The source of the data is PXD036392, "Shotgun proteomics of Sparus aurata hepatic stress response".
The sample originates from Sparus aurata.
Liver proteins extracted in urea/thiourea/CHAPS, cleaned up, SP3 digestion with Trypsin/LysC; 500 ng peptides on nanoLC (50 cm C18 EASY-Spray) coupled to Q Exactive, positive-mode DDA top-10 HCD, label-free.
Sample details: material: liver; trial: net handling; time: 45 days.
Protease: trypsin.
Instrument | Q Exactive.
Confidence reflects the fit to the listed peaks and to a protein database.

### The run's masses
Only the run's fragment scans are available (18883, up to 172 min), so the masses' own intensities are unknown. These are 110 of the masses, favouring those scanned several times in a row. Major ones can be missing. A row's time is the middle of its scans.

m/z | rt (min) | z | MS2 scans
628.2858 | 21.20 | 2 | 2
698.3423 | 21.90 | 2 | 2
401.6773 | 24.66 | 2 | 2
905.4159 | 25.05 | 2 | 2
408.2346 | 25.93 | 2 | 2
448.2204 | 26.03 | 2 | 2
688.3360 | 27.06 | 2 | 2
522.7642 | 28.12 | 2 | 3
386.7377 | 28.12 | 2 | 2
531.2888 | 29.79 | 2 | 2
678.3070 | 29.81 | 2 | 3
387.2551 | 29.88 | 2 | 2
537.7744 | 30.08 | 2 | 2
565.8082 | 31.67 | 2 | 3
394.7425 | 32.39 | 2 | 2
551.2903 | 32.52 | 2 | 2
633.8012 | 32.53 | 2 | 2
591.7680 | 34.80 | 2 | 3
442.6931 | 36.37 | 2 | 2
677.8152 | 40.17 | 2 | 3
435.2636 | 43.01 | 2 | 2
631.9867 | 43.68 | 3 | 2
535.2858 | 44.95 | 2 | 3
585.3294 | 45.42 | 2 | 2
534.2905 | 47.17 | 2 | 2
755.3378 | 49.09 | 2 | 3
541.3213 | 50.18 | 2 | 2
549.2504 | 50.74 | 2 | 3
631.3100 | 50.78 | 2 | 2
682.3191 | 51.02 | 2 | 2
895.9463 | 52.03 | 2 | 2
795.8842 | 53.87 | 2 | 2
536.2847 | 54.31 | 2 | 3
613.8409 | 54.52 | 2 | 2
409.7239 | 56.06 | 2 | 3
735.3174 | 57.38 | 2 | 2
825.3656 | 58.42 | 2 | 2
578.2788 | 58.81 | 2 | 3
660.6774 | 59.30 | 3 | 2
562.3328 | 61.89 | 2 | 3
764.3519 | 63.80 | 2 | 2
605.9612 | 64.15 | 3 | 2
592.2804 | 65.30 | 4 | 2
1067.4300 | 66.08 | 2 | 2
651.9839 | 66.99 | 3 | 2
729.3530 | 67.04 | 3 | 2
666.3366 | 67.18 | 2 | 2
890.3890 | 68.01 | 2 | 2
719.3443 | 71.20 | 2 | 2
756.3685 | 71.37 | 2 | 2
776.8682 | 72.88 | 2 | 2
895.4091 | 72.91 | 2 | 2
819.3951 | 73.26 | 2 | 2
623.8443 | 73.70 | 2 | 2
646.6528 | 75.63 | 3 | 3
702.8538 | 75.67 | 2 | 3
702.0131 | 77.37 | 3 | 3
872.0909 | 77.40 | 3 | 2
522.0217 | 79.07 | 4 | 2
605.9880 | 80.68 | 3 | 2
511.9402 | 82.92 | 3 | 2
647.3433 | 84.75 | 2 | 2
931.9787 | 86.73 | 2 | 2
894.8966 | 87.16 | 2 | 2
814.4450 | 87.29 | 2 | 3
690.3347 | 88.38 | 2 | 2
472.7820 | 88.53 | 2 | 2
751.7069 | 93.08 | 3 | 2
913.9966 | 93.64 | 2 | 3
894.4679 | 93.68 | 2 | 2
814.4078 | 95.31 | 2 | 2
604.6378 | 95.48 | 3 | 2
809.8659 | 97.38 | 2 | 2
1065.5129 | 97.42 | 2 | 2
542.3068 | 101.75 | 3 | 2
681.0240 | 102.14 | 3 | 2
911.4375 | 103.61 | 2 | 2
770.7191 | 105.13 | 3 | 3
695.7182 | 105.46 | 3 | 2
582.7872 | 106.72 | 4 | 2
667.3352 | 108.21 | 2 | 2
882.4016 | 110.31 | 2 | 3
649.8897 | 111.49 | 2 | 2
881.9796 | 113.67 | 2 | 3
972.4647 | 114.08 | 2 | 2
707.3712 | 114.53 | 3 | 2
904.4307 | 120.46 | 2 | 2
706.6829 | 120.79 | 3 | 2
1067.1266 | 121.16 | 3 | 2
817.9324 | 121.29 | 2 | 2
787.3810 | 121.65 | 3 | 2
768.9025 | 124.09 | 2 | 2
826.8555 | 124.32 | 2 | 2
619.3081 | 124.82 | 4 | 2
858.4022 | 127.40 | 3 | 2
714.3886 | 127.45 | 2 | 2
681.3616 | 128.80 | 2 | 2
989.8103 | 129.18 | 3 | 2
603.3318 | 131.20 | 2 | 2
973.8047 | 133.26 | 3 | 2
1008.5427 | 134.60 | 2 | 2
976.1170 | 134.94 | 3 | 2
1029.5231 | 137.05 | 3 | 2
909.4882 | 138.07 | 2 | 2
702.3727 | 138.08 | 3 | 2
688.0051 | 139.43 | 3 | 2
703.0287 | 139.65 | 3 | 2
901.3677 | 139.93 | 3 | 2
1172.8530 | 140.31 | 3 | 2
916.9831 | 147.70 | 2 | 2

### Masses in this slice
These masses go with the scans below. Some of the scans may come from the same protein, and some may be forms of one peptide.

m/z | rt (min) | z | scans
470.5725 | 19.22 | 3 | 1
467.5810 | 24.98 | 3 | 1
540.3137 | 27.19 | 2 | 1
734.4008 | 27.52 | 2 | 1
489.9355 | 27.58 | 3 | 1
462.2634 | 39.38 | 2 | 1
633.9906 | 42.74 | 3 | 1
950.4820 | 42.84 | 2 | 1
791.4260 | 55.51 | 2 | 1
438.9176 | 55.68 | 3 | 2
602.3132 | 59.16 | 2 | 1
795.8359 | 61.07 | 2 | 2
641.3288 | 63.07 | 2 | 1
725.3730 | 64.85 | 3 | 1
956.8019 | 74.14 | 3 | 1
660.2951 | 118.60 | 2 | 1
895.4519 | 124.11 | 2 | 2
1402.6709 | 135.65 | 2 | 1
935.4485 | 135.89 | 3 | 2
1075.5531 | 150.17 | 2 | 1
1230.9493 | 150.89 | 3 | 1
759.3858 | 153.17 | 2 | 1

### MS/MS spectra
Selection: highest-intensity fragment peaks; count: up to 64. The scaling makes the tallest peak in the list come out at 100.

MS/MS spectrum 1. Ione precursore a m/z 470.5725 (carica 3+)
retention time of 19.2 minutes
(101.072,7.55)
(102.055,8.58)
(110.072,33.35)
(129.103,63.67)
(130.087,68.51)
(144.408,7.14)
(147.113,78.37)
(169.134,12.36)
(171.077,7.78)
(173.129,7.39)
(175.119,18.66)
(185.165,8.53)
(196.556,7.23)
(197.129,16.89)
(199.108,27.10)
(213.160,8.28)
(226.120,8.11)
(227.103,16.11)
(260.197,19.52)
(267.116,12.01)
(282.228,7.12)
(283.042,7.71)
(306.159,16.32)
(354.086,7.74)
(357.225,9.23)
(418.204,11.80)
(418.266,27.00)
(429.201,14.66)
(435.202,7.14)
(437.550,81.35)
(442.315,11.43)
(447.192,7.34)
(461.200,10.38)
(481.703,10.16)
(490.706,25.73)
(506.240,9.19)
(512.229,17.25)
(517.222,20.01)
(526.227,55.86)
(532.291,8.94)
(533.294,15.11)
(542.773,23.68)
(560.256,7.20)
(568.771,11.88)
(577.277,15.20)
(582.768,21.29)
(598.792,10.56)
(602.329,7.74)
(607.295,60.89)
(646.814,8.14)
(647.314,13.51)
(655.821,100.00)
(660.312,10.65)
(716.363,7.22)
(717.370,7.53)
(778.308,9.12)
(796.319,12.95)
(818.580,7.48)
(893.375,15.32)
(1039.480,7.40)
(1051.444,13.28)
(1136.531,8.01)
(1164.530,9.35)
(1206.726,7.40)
Identified fragments: 147.11 y1 | 260.20 y2 | 418.27 y4 | 533.29 y5 | 542.77 y9++ | 607.30 y10++ | 655.82 y11++ | 437.55 y11+++ | 197.13 b2 | 129.10 y1-H2O | 130.09 y1-NH3 | 646.81 y11-H2O++ | 647.31 y11-NH3++ | 169.13 a2 | 199.11 PE-CO internal | 227.10 PE internal | 102.06 Imm-E | 110.07 Imm-H
Sequences that fit:
#1 VPEEERHDSALK, probability 99%
Source protein: Glutathione S-transferase rho (LOC115579343, A0A671U158)

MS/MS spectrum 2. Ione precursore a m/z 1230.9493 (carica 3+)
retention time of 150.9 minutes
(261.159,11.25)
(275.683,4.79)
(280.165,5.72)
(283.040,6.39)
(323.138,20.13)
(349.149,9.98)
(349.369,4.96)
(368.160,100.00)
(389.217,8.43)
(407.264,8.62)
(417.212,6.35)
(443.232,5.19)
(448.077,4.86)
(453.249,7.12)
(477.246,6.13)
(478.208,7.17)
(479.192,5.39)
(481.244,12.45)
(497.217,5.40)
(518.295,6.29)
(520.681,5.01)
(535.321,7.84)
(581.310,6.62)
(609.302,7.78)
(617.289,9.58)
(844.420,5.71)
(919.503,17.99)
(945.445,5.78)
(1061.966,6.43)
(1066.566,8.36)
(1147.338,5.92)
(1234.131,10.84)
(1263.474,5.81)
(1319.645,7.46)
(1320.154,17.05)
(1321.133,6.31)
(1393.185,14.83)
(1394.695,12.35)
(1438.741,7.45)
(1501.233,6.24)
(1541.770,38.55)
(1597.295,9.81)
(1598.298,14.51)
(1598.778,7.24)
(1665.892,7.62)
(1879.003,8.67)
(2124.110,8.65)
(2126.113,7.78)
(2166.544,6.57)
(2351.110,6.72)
Identified fragments: 407.26 y3 | 535.32 y4 | 919.50 y8 | 1066.57 y9 | 1879.00 y16 | 2124.11 y18 | 1319.65 y23++ | 1393.19 y24++ | 1541.77 y27++ | 368.16 b3 | 481.24 b4 | 609.30 b5 | 518.30 y4-NH3 | 1597.30 y28-NH3++ | 453.25 a4 | 581.31 a5 | 261.16 FI internal | 389.22 FIQ internal | 617.29 PTVFGD internal | 1320.15 y23++ isotope
Sequences that fit:
#1 GYFIQPTVFGDVQDNMTIAREEIFGPVMQIFK, probability 90%
Source protein: aldehyde dehydrogenase (NAD(+)) (ALDH2, A0A671XID6)

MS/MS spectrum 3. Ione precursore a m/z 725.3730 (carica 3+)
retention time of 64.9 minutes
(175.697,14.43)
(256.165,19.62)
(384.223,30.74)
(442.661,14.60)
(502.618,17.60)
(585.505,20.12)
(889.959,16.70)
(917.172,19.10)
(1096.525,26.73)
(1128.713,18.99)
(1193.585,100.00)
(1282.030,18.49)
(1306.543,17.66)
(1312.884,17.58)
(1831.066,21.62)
Identified fragments: 1096.53 y9 | 1193.59 y10 | 256.17 b3 | 384.22 PTGK internal
Sequences that fit:
#1 VGVIDNPTGKPSEDNTVLYR, probability 60%
Source protein: UDP-glucose glycoprotein glucosyltransferase 2 (UGGT2, A0A671VZ49), if the peptide is right

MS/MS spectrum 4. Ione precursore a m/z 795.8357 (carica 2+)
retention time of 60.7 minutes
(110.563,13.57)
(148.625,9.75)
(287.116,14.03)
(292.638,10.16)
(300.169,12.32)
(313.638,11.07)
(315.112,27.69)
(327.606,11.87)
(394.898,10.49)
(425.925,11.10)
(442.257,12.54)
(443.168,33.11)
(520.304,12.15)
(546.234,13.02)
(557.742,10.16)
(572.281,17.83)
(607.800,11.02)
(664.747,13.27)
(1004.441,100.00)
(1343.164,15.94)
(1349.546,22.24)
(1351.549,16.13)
Identified fragments: 572.28 y4 | 1004.44 y8 | 1349.55 y11 | 557.74 y9-H2O++ | 315.11 PGC[Carbamidomethyl] internal | 443.17 PGC[Carbamidomethyl]Q internal
Sequences that fit:
#1 GSPGC[Carbamidomethyl]QPGYDFYSR, probability 60%
Source protein: Phenazine biosynthesis like protein domain containing (PBLD, A0A671YQH4), if the peptide is right

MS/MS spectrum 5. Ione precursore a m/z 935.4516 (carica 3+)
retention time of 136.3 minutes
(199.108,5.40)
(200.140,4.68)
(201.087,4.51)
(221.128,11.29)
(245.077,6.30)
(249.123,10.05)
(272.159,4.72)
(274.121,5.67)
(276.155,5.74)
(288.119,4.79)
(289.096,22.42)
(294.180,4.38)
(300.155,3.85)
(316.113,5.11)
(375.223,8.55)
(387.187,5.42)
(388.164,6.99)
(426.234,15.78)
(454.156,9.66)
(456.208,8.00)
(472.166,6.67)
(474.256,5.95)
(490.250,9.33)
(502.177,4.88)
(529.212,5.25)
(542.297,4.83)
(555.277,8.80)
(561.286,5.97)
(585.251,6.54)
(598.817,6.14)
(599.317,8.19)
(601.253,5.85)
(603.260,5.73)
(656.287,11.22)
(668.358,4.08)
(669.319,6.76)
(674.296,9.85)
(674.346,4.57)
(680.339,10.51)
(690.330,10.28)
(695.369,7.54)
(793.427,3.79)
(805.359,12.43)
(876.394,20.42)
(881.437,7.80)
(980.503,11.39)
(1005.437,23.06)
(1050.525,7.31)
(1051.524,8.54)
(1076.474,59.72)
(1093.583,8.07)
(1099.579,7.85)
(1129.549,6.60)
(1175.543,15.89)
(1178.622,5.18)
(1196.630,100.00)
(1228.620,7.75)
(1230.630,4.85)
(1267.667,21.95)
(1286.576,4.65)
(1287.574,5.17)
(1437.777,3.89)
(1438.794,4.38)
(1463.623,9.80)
Identified fragments: 276.16 y2 | 375.22 y3 | 490.25 y4 | 561.29 y5 | 690.33 y6 | 805.36 y7 | 876.39 y8 | 1005.44 y9 | 1076.47 y10 | 1175.54 y11 | 1463.62 y13 | 249.12 b2 | 674.35 b6 | 1129.55 b11 | 1228.62 b12 | 1286.58 y12-NH3 | 542.30 b5-H2O | 221.13 a2 | 288.12 TGE internal | 300.16 VAE internal | 316.11 EAD internal | 387.19 TGEV internal | 388.16 C[Carbamidomethyl]QV internal | 426.23 PTIN internal | 456.21 PATGE internal | 555.28 PATGEV internal | 1287.57 y12-NH3 isotope
Sequences that fit:
#1 TFPTINPATGEVIC[Carbamidomethyl]QVAEADEADVEK, probability 99%
Source protein: aldehyde dehydrogenase (NAD(+)) (ALDH2, A0A671XID6)

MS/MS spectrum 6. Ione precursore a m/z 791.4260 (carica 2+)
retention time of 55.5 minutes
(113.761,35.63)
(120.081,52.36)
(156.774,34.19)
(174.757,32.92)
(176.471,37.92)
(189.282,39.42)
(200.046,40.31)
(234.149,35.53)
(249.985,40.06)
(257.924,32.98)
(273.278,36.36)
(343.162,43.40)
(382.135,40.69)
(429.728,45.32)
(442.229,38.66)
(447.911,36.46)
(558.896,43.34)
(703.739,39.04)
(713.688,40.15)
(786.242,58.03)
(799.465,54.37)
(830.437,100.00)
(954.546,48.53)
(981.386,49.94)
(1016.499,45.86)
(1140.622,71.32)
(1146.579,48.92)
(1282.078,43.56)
Identified fragments: 954.55 y10 | 1140.62 y11 | 343.16 b3 | 442.23 b4
Sequences that fit:
#1 LDNVWGVGGGQRPVK, probability 60%
Source protein: Programmed cell death protein 4 (pdcd4a, A0A671X7B3), if the peptide is right

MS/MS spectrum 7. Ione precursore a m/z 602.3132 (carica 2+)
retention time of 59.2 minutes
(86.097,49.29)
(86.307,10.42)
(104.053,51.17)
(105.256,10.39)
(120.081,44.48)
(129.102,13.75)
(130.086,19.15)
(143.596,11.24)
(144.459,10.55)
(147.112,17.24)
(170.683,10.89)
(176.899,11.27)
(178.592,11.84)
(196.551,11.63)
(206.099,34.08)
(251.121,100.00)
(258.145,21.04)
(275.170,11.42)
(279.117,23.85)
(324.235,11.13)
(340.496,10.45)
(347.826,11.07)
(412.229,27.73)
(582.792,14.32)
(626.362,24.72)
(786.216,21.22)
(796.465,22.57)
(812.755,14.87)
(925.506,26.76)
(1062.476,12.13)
Identified fragments: 147.11 y1 | 275.17 y2 | 412.23 y3 | 626.36 y5 | 796.47 y7 | 925.51 y8 | 279.12 b2 | 129.10 y1-H2O | 130.09 y1-NH3 | 258.15 y2-NH3 | 251.12 a2 | 86.10 Imm-L/I | 104.05 Imm-M | 120.08 Imm-F
Sequences that fit:
#1 MFEGLTLHQK, probability 99%
Source protein: Glutathione S-transferase rho (LOC115579343, A0A671U158)

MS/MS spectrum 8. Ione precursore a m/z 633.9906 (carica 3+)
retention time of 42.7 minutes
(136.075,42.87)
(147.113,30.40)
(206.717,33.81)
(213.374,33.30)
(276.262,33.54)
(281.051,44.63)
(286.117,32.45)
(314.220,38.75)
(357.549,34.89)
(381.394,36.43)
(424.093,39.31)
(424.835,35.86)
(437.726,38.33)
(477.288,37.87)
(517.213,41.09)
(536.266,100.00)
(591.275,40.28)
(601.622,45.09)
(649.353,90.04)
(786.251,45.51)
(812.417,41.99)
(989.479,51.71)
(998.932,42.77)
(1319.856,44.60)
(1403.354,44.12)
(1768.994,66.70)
Identified fragments: 147.11 y1 | 536.27 y5 | 649.35 y6 | 812.42 y7 | 437.73 b9++ | 989.48 b10 | 136.08 Imm-Y
Sequences that fit:
#1 AAVGNHPVQDVYLSSNTK, probability 90%
Source protein: Phenazine biosynthesis like protein domain containing (PBLD, A0A671YQH4)

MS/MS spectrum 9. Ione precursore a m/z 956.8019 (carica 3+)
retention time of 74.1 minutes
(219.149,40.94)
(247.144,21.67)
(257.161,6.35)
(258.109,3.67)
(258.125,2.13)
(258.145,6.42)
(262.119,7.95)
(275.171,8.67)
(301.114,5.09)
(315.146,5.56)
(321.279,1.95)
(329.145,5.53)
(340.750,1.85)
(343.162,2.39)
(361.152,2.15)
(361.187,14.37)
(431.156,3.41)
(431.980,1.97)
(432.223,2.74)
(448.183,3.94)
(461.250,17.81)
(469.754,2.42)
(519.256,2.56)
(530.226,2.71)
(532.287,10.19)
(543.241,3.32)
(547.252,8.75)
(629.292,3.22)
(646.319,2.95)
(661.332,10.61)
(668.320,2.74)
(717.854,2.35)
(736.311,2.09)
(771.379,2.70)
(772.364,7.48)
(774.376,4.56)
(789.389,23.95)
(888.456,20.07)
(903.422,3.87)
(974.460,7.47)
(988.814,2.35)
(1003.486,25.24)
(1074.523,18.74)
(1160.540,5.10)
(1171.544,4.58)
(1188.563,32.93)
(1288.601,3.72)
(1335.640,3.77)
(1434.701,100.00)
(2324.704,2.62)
Identified fragments: no assignments
Sequences that fit: not identified

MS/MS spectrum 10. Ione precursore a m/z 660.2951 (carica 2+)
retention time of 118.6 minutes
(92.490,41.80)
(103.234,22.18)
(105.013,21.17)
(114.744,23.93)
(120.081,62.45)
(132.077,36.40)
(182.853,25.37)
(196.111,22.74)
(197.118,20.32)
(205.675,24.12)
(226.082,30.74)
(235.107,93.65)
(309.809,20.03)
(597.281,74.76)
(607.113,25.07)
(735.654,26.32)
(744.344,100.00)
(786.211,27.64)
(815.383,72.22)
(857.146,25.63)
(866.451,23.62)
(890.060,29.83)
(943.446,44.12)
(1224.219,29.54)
Identified fragments: 597.28 y5 | 744.34 y6 | 815.38 y7 | 943.45 y8 | 235.11 a2 | 120.08 Imm-F
Sequences that fit:
#1 DFNQAFGFMSR, probability 90%
Source protein: Pterin-4-alpha-carbinolamine dehydratase (PCBD1, A0A671XME6)

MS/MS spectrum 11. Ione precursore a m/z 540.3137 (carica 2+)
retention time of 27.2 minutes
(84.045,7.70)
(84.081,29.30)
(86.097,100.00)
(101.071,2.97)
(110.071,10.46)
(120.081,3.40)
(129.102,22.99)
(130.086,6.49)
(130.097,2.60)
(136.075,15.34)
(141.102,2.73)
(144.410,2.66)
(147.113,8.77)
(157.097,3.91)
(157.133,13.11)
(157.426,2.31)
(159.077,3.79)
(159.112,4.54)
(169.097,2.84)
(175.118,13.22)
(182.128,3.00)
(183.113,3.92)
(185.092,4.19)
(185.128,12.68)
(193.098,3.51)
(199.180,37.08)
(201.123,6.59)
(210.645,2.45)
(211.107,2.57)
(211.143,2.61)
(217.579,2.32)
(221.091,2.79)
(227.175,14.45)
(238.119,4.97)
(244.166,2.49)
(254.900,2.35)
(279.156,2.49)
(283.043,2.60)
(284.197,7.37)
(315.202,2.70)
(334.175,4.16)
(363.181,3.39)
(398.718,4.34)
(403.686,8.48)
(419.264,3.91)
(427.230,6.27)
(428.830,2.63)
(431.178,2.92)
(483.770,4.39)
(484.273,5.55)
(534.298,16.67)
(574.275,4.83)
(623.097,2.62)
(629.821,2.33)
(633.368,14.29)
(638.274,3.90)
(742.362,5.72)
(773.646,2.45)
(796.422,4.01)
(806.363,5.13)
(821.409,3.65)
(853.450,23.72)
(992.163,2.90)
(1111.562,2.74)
Identified fragments: 175.12 y1 | 534.30 y5 | 796.42 y7 | 398.72 y7++ | 853.45 y8 | 427.23 y8++ | 483.77 y9++ | 227.18 b2 | 284.20 b3 | 199.18 a2 | 193.10 GY-CO internal | 221.09 GY internal | 334.18 LGY internal | 84.08 Imm-K-NH3 | 86.10 Imm-L/I | 136.08 Imm-Y
Sequences that fit:
#1 ILGYVSSGKR, probability 99%
Source protein: aldehyde dehydrogenase (NAD(+)) (ALDH2, A0A671XID6)

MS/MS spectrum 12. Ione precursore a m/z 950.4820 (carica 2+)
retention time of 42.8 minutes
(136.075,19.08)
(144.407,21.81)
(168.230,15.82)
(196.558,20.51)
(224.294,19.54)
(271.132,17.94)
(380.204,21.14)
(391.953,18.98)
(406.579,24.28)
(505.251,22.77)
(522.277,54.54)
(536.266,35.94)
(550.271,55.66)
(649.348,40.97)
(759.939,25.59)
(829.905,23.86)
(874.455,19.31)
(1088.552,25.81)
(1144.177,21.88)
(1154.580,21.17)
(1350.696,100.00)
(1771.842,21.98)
Identified fragments: 536.27 y5 | 649.35 y6 | 1154.58 y10 | 1350.70 y12 | 829.91 y15++ | 550.27 b6 | 874.46 b9 | 1088.55 b11 | 505.25 y9-NH3++ | 522.28 a6 | 136.08 Imm-Y
Sequences that fit:
#1 AAVGNHPVQDVYLSSNTK, probability 90%
Source protein: Phenazine biosynthesis like protein domain containing (PBLD, A0A671YQH4)

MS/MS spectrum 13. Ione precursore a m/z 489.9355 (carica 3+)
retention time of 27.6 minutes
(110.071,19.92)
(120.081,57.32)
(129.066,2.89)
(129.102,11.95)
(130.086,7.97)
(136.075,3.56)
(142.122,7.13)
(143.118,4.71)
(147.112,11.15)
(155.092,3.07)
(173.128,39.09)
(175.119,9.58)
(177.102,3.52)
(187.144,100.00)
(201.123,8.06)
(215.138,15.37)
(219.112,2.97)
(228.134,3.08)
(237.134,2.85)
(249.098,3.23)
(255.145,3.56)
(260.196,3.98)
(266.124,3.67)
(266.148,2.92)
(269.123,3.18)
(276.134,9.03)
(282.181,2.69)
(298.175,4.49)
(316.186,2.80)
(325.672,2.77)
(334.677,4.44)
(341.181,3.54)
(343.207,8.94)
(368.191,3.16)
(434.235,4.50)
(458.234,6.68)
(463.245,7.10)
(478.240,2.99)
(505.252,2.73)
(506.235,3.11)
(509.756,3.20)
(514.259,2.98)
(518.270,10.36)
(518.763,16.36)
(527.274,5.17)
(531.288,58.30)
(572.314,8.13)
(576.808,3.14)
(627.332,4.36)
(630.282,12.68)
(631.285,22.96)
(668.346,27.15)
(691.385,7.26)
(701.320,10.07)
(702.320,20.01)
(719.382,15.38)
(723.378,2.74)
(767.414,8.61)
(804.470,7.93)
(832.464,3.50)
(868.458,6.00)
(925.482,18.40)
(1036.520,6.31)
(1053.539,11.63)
Identified fragments: 175.12 y1 | 434.24 y4 | 531.29 y5 | 266.15 y5++ | 668.35 y6 | 334.68 y6++ | 767.41 y7 | 868.46 y8 | 925.48 y9 | 463.25 y9++ | 1053.54 y10 | 527.27 y10++ | 576.81 y11++ | 627.33 y12++ | 215.14 b2 | 316.19 b3 | 514.26 y5-NH3 | 325.67 y6-H2O++ | 1036.52 y10-NH3 | 518.27 y10-H2O++ | 518.76 y10-NH3++ | 298.18 b3-H2O | 187.14 a2 | 173.13 TV-CO internal | 201.12 TV internal | 228.13 VQ internal | 237.13 VH internal | 110.07 Imm-H
Sequences that fit:
#1 TITVQGTVHPSATR, probability 99%
Source protein: Galectin (LOC115574269, A0A671VTX0)

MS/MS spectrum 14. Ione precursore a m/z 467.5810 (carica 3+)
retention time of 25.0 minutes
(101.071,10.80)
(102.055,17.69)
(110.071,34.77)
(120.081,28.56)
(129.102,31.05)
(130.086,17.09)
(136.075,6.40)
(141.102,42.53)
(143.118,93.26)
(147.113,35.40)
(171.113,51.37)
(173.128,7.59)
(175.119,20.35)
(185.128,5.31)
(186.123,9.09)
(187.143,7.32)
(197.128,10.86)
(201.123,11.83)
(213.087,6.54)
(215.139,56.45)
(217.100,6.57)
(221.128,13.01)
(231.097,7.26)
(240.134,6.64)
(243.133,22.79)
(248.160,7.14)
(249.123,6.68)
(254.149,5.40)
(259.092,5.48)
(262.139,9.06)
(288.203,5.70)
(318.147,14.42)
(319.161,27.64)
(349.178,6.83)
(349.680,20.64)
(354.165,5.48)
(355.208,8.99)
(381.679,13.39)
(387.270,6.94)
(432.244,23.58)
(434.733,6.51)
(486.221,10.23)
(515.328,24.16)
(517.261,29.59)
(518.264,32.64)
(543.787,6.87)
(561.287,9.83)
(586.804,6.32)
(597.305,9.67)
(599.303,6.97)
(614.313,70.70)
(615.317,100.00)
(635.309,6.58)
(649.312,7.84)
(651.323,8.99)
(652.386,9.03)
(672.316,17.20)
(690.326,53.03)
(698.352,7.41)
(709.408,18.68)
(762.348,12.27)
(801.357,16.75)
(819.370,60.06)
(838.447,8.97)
Identified fragments: 175.12 y1 | 288.20 y2 | 387.27 y3 | 515.33 y4 | 652.39 y5 | 709.41 y6 | 355.21 y6++ | 838.45 y7 | 543.79 y9++ | 186.12 b2 | 599.30 y10-H2O++ | 101.07 Imm-Q | 102.06 Imm-E | 110.07 Imm-H | 120.08 Imm-F
Sequences that fit:
#1 GKETFEGHQVLR, probability 90%
Source protein: Carboxypeptidase A1 (CPA1, A0A671V294)

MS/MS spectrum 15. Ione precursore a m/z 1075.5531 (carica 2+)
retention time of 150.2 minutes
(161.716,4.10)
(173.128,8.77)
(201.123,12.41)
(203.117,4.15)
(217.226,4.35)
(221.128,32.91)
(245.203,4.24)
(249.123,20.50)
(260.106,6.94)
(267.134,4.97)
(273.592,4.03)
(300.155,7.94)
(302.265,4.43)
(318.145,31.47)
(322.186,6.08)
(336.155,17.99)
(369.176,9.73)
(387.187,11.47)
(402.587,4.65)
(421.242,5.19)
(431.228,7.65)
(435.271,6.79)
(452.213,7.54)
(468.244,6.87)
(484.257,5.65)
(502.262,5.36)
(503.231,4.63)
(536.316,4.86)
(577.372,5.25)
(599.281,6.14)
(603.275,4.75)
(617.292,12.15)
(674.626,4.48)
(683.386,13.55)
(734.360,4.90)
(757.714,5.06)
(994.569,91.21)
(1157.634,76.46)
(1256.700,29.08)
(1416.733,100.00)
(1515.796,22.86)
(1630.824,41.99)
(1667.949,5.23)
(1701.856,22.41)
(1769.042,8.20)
Identified fragments: 322.19 y2 | 435.27 y3 | 536.32 y4 | 683.39 y5 | 994.57 y8 | 1157.63 y9 | 1256.70 y10 | 1416.73 y11 | 1515.80 y12 | 1630.82 y13 | 1701.86 y14 | 249.12 b2 | 336.16 b3 | 318.15 b3-H2O | 431.23 b4-H2O | 502.26 b5-H2O | 617.29 b6-H2O | 221.13 a2 | 173.13 SL-CO internal | 201.12 SL internal | 260.11 VC[Carbamidomethyl] internal | 300.16 LAD internal | 387.19 SLAD internal
Sequences that fit:
#1 TFSLADVC[Carbamidomethyl]VYPTIFTIFR, probability 99%
Source protein: Glutathione S-transferase rho (LOC115579343, A0A671U158)

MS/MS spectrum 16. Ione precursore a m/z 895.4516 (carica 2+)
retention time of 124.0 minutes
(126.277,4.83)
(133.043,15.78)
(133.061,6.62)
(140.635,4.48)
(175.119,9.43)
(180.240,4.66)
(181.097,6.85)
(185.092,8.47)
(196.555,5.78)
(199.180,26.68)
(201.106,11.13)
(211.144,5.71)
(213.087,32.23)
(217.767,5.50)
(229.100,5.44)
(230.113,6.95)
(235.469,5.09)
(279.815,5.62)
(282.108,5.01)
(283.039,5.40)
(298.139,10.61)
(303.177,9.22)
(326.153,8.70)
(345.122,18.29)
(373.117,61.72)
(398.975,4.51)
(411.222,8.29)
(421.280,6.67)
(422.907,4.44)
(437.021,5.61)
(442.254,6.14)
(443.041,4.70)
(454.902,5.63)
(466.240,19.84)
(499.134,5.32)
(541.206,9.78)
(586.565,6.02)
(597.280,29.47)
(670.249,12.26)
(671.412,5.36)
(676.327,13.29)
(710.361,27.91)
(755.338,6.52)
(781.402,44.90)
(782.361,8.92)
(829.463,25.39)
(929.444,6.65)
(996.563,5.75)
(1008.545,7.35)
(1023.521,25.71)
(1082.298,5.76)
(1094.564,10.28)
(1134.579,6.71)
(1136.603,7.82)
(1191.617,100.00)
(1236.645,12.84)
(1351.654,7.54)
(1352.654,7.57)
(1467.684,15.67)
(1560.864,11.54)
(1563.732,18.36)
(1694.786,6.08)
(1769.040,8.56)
Identified fragments: 175.12 y1 | 303.18 y2 | 466.24 y3 | 597.28 y4 | 710.36 y5 | 781.40 y6 | 1023.52 y8 | 1094.56 y9 | 1191.62 y10 | 1351.65 y11 | 676.33 y11++ | 1563.73 y13 | 782.36 y13++ | 199.18 a2 | 185.09 PD-CO internal | 211.14 IP internal | 213.09 PD internal | 298.14 PAE internal | 373.12 PDC[Carbamidomethyl] internal | 411.22 PAEL internal | 541.21 PDC[Carbamidomethyl]PA internal | 670.25 PDC[Carbamidomethyl]PAE internal | 133.04 Imm-C(cam) | 1352.65 y11 isotope
Sequences that fit:
#1 LIPDC[Carbamidomethyl]PAELALMYQR, probability 99%
Source protein: a variant or close relative of Glutathione S-transferase rho (LOC115579343, A0A671U158)

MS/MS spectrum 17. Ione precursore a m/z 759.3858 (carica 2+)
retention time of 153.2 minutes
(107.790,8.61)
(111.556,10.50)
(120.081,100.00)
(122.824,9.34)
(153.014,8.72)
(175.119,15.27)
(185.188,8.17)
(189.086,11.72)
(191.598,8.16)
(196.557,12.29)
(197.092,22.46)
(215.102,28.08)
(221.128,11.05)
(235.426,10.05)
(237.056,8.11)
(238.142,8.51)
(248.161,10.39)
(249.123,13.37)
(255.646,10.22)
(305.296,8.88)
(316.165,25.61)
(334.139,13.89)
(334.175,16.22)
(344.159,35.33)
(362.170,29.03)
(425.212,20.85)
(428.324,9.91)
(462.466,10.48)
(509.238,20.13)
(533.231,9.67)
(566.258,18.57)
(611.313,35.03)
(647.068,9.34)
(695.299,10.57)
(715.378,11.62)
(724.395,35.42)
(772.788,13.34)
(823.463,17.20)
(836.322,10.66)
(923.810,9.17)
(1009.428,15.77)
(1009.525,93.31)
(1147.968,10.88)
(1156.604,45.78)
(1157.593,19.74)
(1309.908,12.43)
Identified fragments: 175.12 y1 | 425.21 y3 | 611.31 y5 | 724.40 y6 | 823.46 y7 | 1009.53 y9 | 1156.60 y10 | 215.10 b2 | 362.17 b3 | 509.24 b4 | 566.26 b5 | 695.30 b6 | 197.09 b2-H2O | 344.16 b3-H2O | 334.18 a3 | 221.13 TF-CO internal | 249.12 TF internal | 334.14 FGE internal | 120.08 Imm-F
Sequences that fit:
#1 [Acetyl]-ATFFGEVLSVYSR, probability 99%
Source protein: Proteasome assembly chaperone 1 (psmg1, A0A671TTW9)

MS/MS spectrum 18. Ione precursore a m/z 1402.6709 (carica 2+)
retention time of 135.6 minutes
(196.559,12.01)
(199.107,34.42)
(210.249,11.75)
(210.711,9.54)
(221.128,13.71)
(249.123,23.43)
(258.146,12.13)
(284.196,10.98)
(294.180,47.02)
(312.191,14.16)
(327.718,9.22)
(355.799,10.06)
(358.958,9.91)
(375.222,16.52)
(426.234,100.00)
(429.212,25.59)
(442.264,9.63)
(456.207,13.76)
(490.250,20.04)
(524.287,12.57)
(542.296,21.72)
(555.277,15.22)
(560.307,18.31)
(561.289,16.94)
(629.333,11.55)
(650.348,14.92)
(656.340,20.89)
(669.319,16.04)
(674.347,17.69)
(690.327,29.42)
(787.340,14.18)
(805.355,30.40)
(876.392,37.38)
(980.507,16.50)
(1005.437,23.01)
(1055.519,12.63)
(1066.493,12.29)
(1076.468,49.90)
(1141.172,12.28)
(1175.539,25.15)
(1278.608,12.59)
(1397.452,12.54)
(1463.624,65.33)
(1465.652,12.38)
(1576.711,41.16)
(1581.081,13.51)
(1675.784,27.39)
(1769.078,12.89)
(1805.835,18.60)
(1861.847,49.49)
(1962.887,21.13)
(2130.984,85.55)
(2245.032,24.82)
The same neutral mass as scan 5, in a different charge state. Recurring here: scan 5's y5, y6, y7, y8, y9, y10, y11 and y13.
Identified fragments: 375.22 y3 | 490.25 y4 | 561.29 y5 | 690.33 y6 | 805.36 y7 | 876.39 y8 | 1005.44 y9 | 1076.47 y10 | 1175.54 y11 | 1463.62 y13 | 1576.71 y14 | 1675.78 y15 | 1861.85 y17 | 1962.89 y18 | 2130.98 y20 | 2245.03 y21 | 1278.61 y24++ | 249.12 b2 | 560.31 b5 | 674.35 b6 | 258.15 y2-H2O | 787.34 y7-H2O | 429.21 b4-H2O | 542.30 b5-H2O | 656.34 b6-H2O | 221.13 a2 | 199.11 PT internal | 294.18 PTI-H2O internal | 312.19 PTI internal | 426.23 PTIN internal | 456.21 PATGE internal | 555.28 PATGEV internal
Sequences that fit:
#1 TFPTINPATGEVIC[Carbamidomethyl]QVAEADEADVEK, probability 99%
Source protein: aldehyde dehydrogenase (NAD(+)) (ALDH2, A0A671XID6)

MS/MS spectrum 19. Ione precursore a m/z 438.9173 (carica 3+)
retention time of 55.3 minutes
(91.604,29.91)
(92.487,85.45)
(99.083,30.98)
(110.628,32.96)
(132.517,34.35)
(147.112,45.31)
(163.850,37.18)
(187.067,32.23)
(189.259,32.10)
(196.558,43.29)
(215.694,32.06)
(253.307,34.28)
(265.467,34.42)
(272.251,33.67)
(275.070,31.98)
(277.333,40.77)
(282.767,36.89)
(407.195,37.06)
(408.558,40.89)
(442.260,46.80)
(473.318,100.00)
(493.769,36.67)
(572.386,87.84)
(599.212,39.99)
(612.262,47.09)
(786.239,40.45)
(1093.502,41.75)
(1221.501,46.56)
Identified fragments: no assignments
Sequences that fit: no peptide assigned

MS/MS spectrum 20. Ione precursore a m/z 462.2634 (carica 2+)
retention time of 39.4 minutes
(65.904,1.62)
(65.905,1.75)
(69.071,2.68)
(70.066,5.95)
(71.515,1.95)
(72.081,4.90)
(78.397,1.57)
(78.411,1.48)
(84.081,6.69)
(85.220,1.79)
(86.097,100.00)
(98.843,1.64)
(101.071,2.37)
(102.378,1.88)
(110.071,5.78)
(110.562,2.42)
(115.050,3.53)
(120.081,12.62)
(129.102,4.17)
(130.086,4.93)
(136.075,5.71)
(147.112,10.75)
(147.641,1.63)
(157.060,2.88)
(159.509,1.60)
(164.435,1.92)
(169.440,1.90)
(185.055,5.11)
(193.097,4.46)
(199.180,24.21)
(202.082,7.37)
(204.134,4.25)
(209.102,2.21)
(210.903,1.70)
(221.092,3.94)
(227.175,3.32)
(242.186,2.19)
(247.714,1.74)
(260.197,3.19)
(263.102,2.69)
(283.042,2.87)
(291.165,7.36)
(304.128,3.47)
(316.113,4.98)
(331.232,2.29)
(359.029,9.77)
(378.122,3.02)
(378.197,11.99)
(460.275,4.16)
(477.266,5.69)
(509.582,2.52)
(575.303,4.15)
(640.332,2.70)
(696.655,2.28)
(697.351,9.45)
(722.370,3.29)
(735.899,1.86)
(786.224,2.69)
Relative to scan 11, the neutral mass is about 156.10 Da lighter. Shared peaks include scan 11's b2. Moved by the same mass: scan 11's y5 to 378.20 (y4 here), y7 to 640.33 (y6 here), y8 to 697.35 (y7 here).
Identified fragments: 147.11 y1 | 204.13 y2 | 291.17 y3 | 378.20 y4 | 477.27 y5 | 640.33 y6 | 697.35 y7 | 227.18 b2 | 129.10 y1-H2O | 130.09 y1-NH3 | 199.18 a2 | 193.10 GY-CO internal | 221.09 GY internal | 72.08 Imm-V | 84.08 Imm-K-NH3 | 86.10 Imm-L/I | 136.08 Imm-Y
Sequences that fit:
#1 ILGYVSSGK, probability 99%
Source protein: aldehyde dehydrogenase (NAD(+)) (ALDH2, A0A671XID6)
Probable second peptide in the scan: SNFDEALK/2 at m/z 462.23, with 202.08 b2 | 260.20 y2 | 331.23 y3 | 460.28 y4 | 575.30 y5 | 722.37 y6

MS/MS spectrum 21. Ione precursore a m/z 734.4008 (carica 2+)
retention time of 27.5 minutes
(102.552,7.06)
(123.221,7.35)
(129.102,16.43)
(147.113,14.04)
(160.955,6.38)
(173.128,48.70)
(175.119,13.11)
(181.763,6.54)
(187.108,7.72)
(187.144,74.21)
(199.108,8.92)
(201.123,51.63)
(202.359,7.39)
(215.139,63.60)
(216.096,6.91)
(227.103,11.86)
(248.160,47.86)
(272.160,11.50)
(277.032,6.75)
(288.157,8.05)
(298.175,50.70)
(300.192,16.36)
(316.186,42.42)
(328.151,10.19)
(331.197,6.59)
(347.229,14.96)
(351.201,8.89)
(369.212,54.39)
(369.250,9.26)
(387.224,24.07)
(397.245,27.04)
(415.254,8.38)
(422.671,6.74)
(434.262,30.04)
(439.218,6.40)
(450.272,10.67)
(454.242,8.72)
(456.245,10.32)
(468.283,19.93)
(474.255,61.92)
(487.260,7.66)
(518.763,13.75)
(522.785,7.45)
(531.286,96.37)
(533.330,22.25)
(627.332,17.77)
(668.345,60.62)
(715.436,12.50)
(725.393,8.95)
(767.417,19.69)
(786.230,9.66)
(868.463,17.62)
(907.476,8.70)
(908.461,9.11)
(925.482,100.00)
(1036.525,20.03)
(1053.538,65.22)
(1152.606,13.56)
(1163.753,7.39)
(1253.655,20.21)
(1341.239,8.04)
The same neutral mass as scan 13, in a different charge state and at about the same time. Recurring here: scan 13's y1, y5, y6, y7, y8, y9, y10 and y12++.
Identified fragments: 175.12 y1 | 531.29 y5 | 668.35 y6 | 767.42 y7 | 868.46 y8 | 925.48 y9 | 1053.54 y10 | 1152.61 y11 | 1253.66 y12 | 627.33 y12++ | 215.14 b2 | 316.19 b3 | 415.25 b4 | 907.48 y9-H2O | 908.46 y9-NH3 | 454.24 y9-H2O++ | 518.76 y10-NH3++ | 298.18 b3-H2O | 397.25 b4-H2O | 187.14 a2 | 725.39 prec-H2O++ | 173.13 TV-CO internal | 201.12 TV internal
Sequences that fit:
#1 TITVQGTVHPSATR, probability 99%
Source protein: Galectin (LOC115574269, A0A671VTX0)

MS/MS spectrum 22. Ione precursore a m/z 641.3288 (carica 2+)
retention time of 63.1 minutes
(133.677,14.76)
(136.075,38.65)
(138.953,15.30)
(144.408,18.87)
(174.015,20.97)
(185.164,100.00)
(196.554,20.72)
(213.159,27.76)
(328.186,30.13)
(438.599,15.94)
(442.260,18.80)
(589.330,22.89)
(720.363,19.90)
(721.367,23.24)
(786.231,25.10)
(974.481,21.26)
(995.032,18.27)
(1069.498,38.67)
Identified fragments: 589.33 y5 | 720.36 y6 | 1069.50 y9 | 213.16 b2 | 328.19 b3 | 185.16 a2 | 136.08 Imm-Y
Sequences that fit:
#1 LVDAYMNNTLK, probability 90%
Source protein: Alcohol dehydrogenase 5-like (LOC115569221, A0A671YHK2)

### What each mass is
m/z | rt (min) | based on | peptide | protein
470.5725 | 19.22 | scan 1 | VPEEERHDSALK | Glutathione S-transferase rho (A0A671U158)
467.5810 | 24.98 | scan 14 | GKETFEGHQVLR | CPA1
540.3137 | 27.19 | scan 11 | ILGYVSSGKR | ALDH2
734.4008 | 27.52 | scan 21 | TITVQGTVHPSATR | Galectin (A0A671VTX0)
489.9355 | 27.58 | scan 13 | TITVQGTVHPSATR | Galectin (A0A671VTX0)
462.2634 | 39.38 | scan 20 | ILGYVSSGK | ALDH2
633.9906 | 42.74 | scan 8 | AAVGNHPVQDVYLSSNTK | PBLD
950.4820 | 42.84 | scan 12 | AAVGNHPVQDVYLSSNTK | PBLD
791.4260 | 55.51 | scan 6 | LDNVWGVGGGQRPVK (uncertain) | pdcd4a, if the peptide is right
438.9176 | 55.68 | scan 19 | unknown | -
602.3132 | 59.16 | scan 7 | MFEGLTLHQK | Glutathione S-transferase rho (A0A671U158)
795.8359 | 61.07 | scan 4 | GSPGC[Carbamidomethyl]QPGYDFYSR (uncertain) | PBLD, if the peptide is right
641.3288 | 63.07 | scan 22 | LVDAYMNNTLK | Alcohol dehydrogenase 5-like (A0A671YHK2)
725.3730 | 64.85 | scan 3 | VGVIDNPTGKPSEDNTVLYR (uncertain) | UGGT2, if the peptide is right
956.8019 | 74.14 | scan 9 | unknown | -
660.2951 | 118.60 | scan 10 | DFNQAFGFMSR | PCBD1
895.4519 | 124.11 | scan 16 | LIPDC[Carbamidomethyl]PAELALMYQR | a variant or close relative of Glutathione S-transferase rho (A0A671U158)
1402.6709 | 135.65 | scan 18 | TFPTINPATGEVIC[Carbamidomethyl]QVAEADEADVEK | ALDH2
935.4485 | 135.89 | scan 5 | TFPTINPATGEVIC[Carbamidomethyl]QVAEADEADVEK | ALDH2
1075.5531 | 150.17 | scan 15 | TFSLADVC[Carbamidomethyl]VYPTIFTIFR | Glutathione S-transferase rho (A0A671U158)
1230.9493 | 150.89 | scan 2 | GYFIQPTVFGDVQDNMTIAREEIFGPVMQIFK | ALDH2
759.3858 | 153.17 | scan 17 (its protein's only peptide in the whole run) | [Acetyl]-ATFFGEVLSVYSR | psmg1 (rests on one peptide)

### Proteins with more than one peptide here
- Scans 1, 7, 15 and 16: 4 peptides of Glutathione S-transferase rho (LOC115579343, A0A671U158) or of its close relatives.
- Scans 2, 5, 11, 18 and 20: 4 peptides of aldehyde dehydrogenase (NAD(+)) (ALDH2, A0A671XID6). These scans cover residues 57-82, 374-383 and 399-430 of its 521 residues.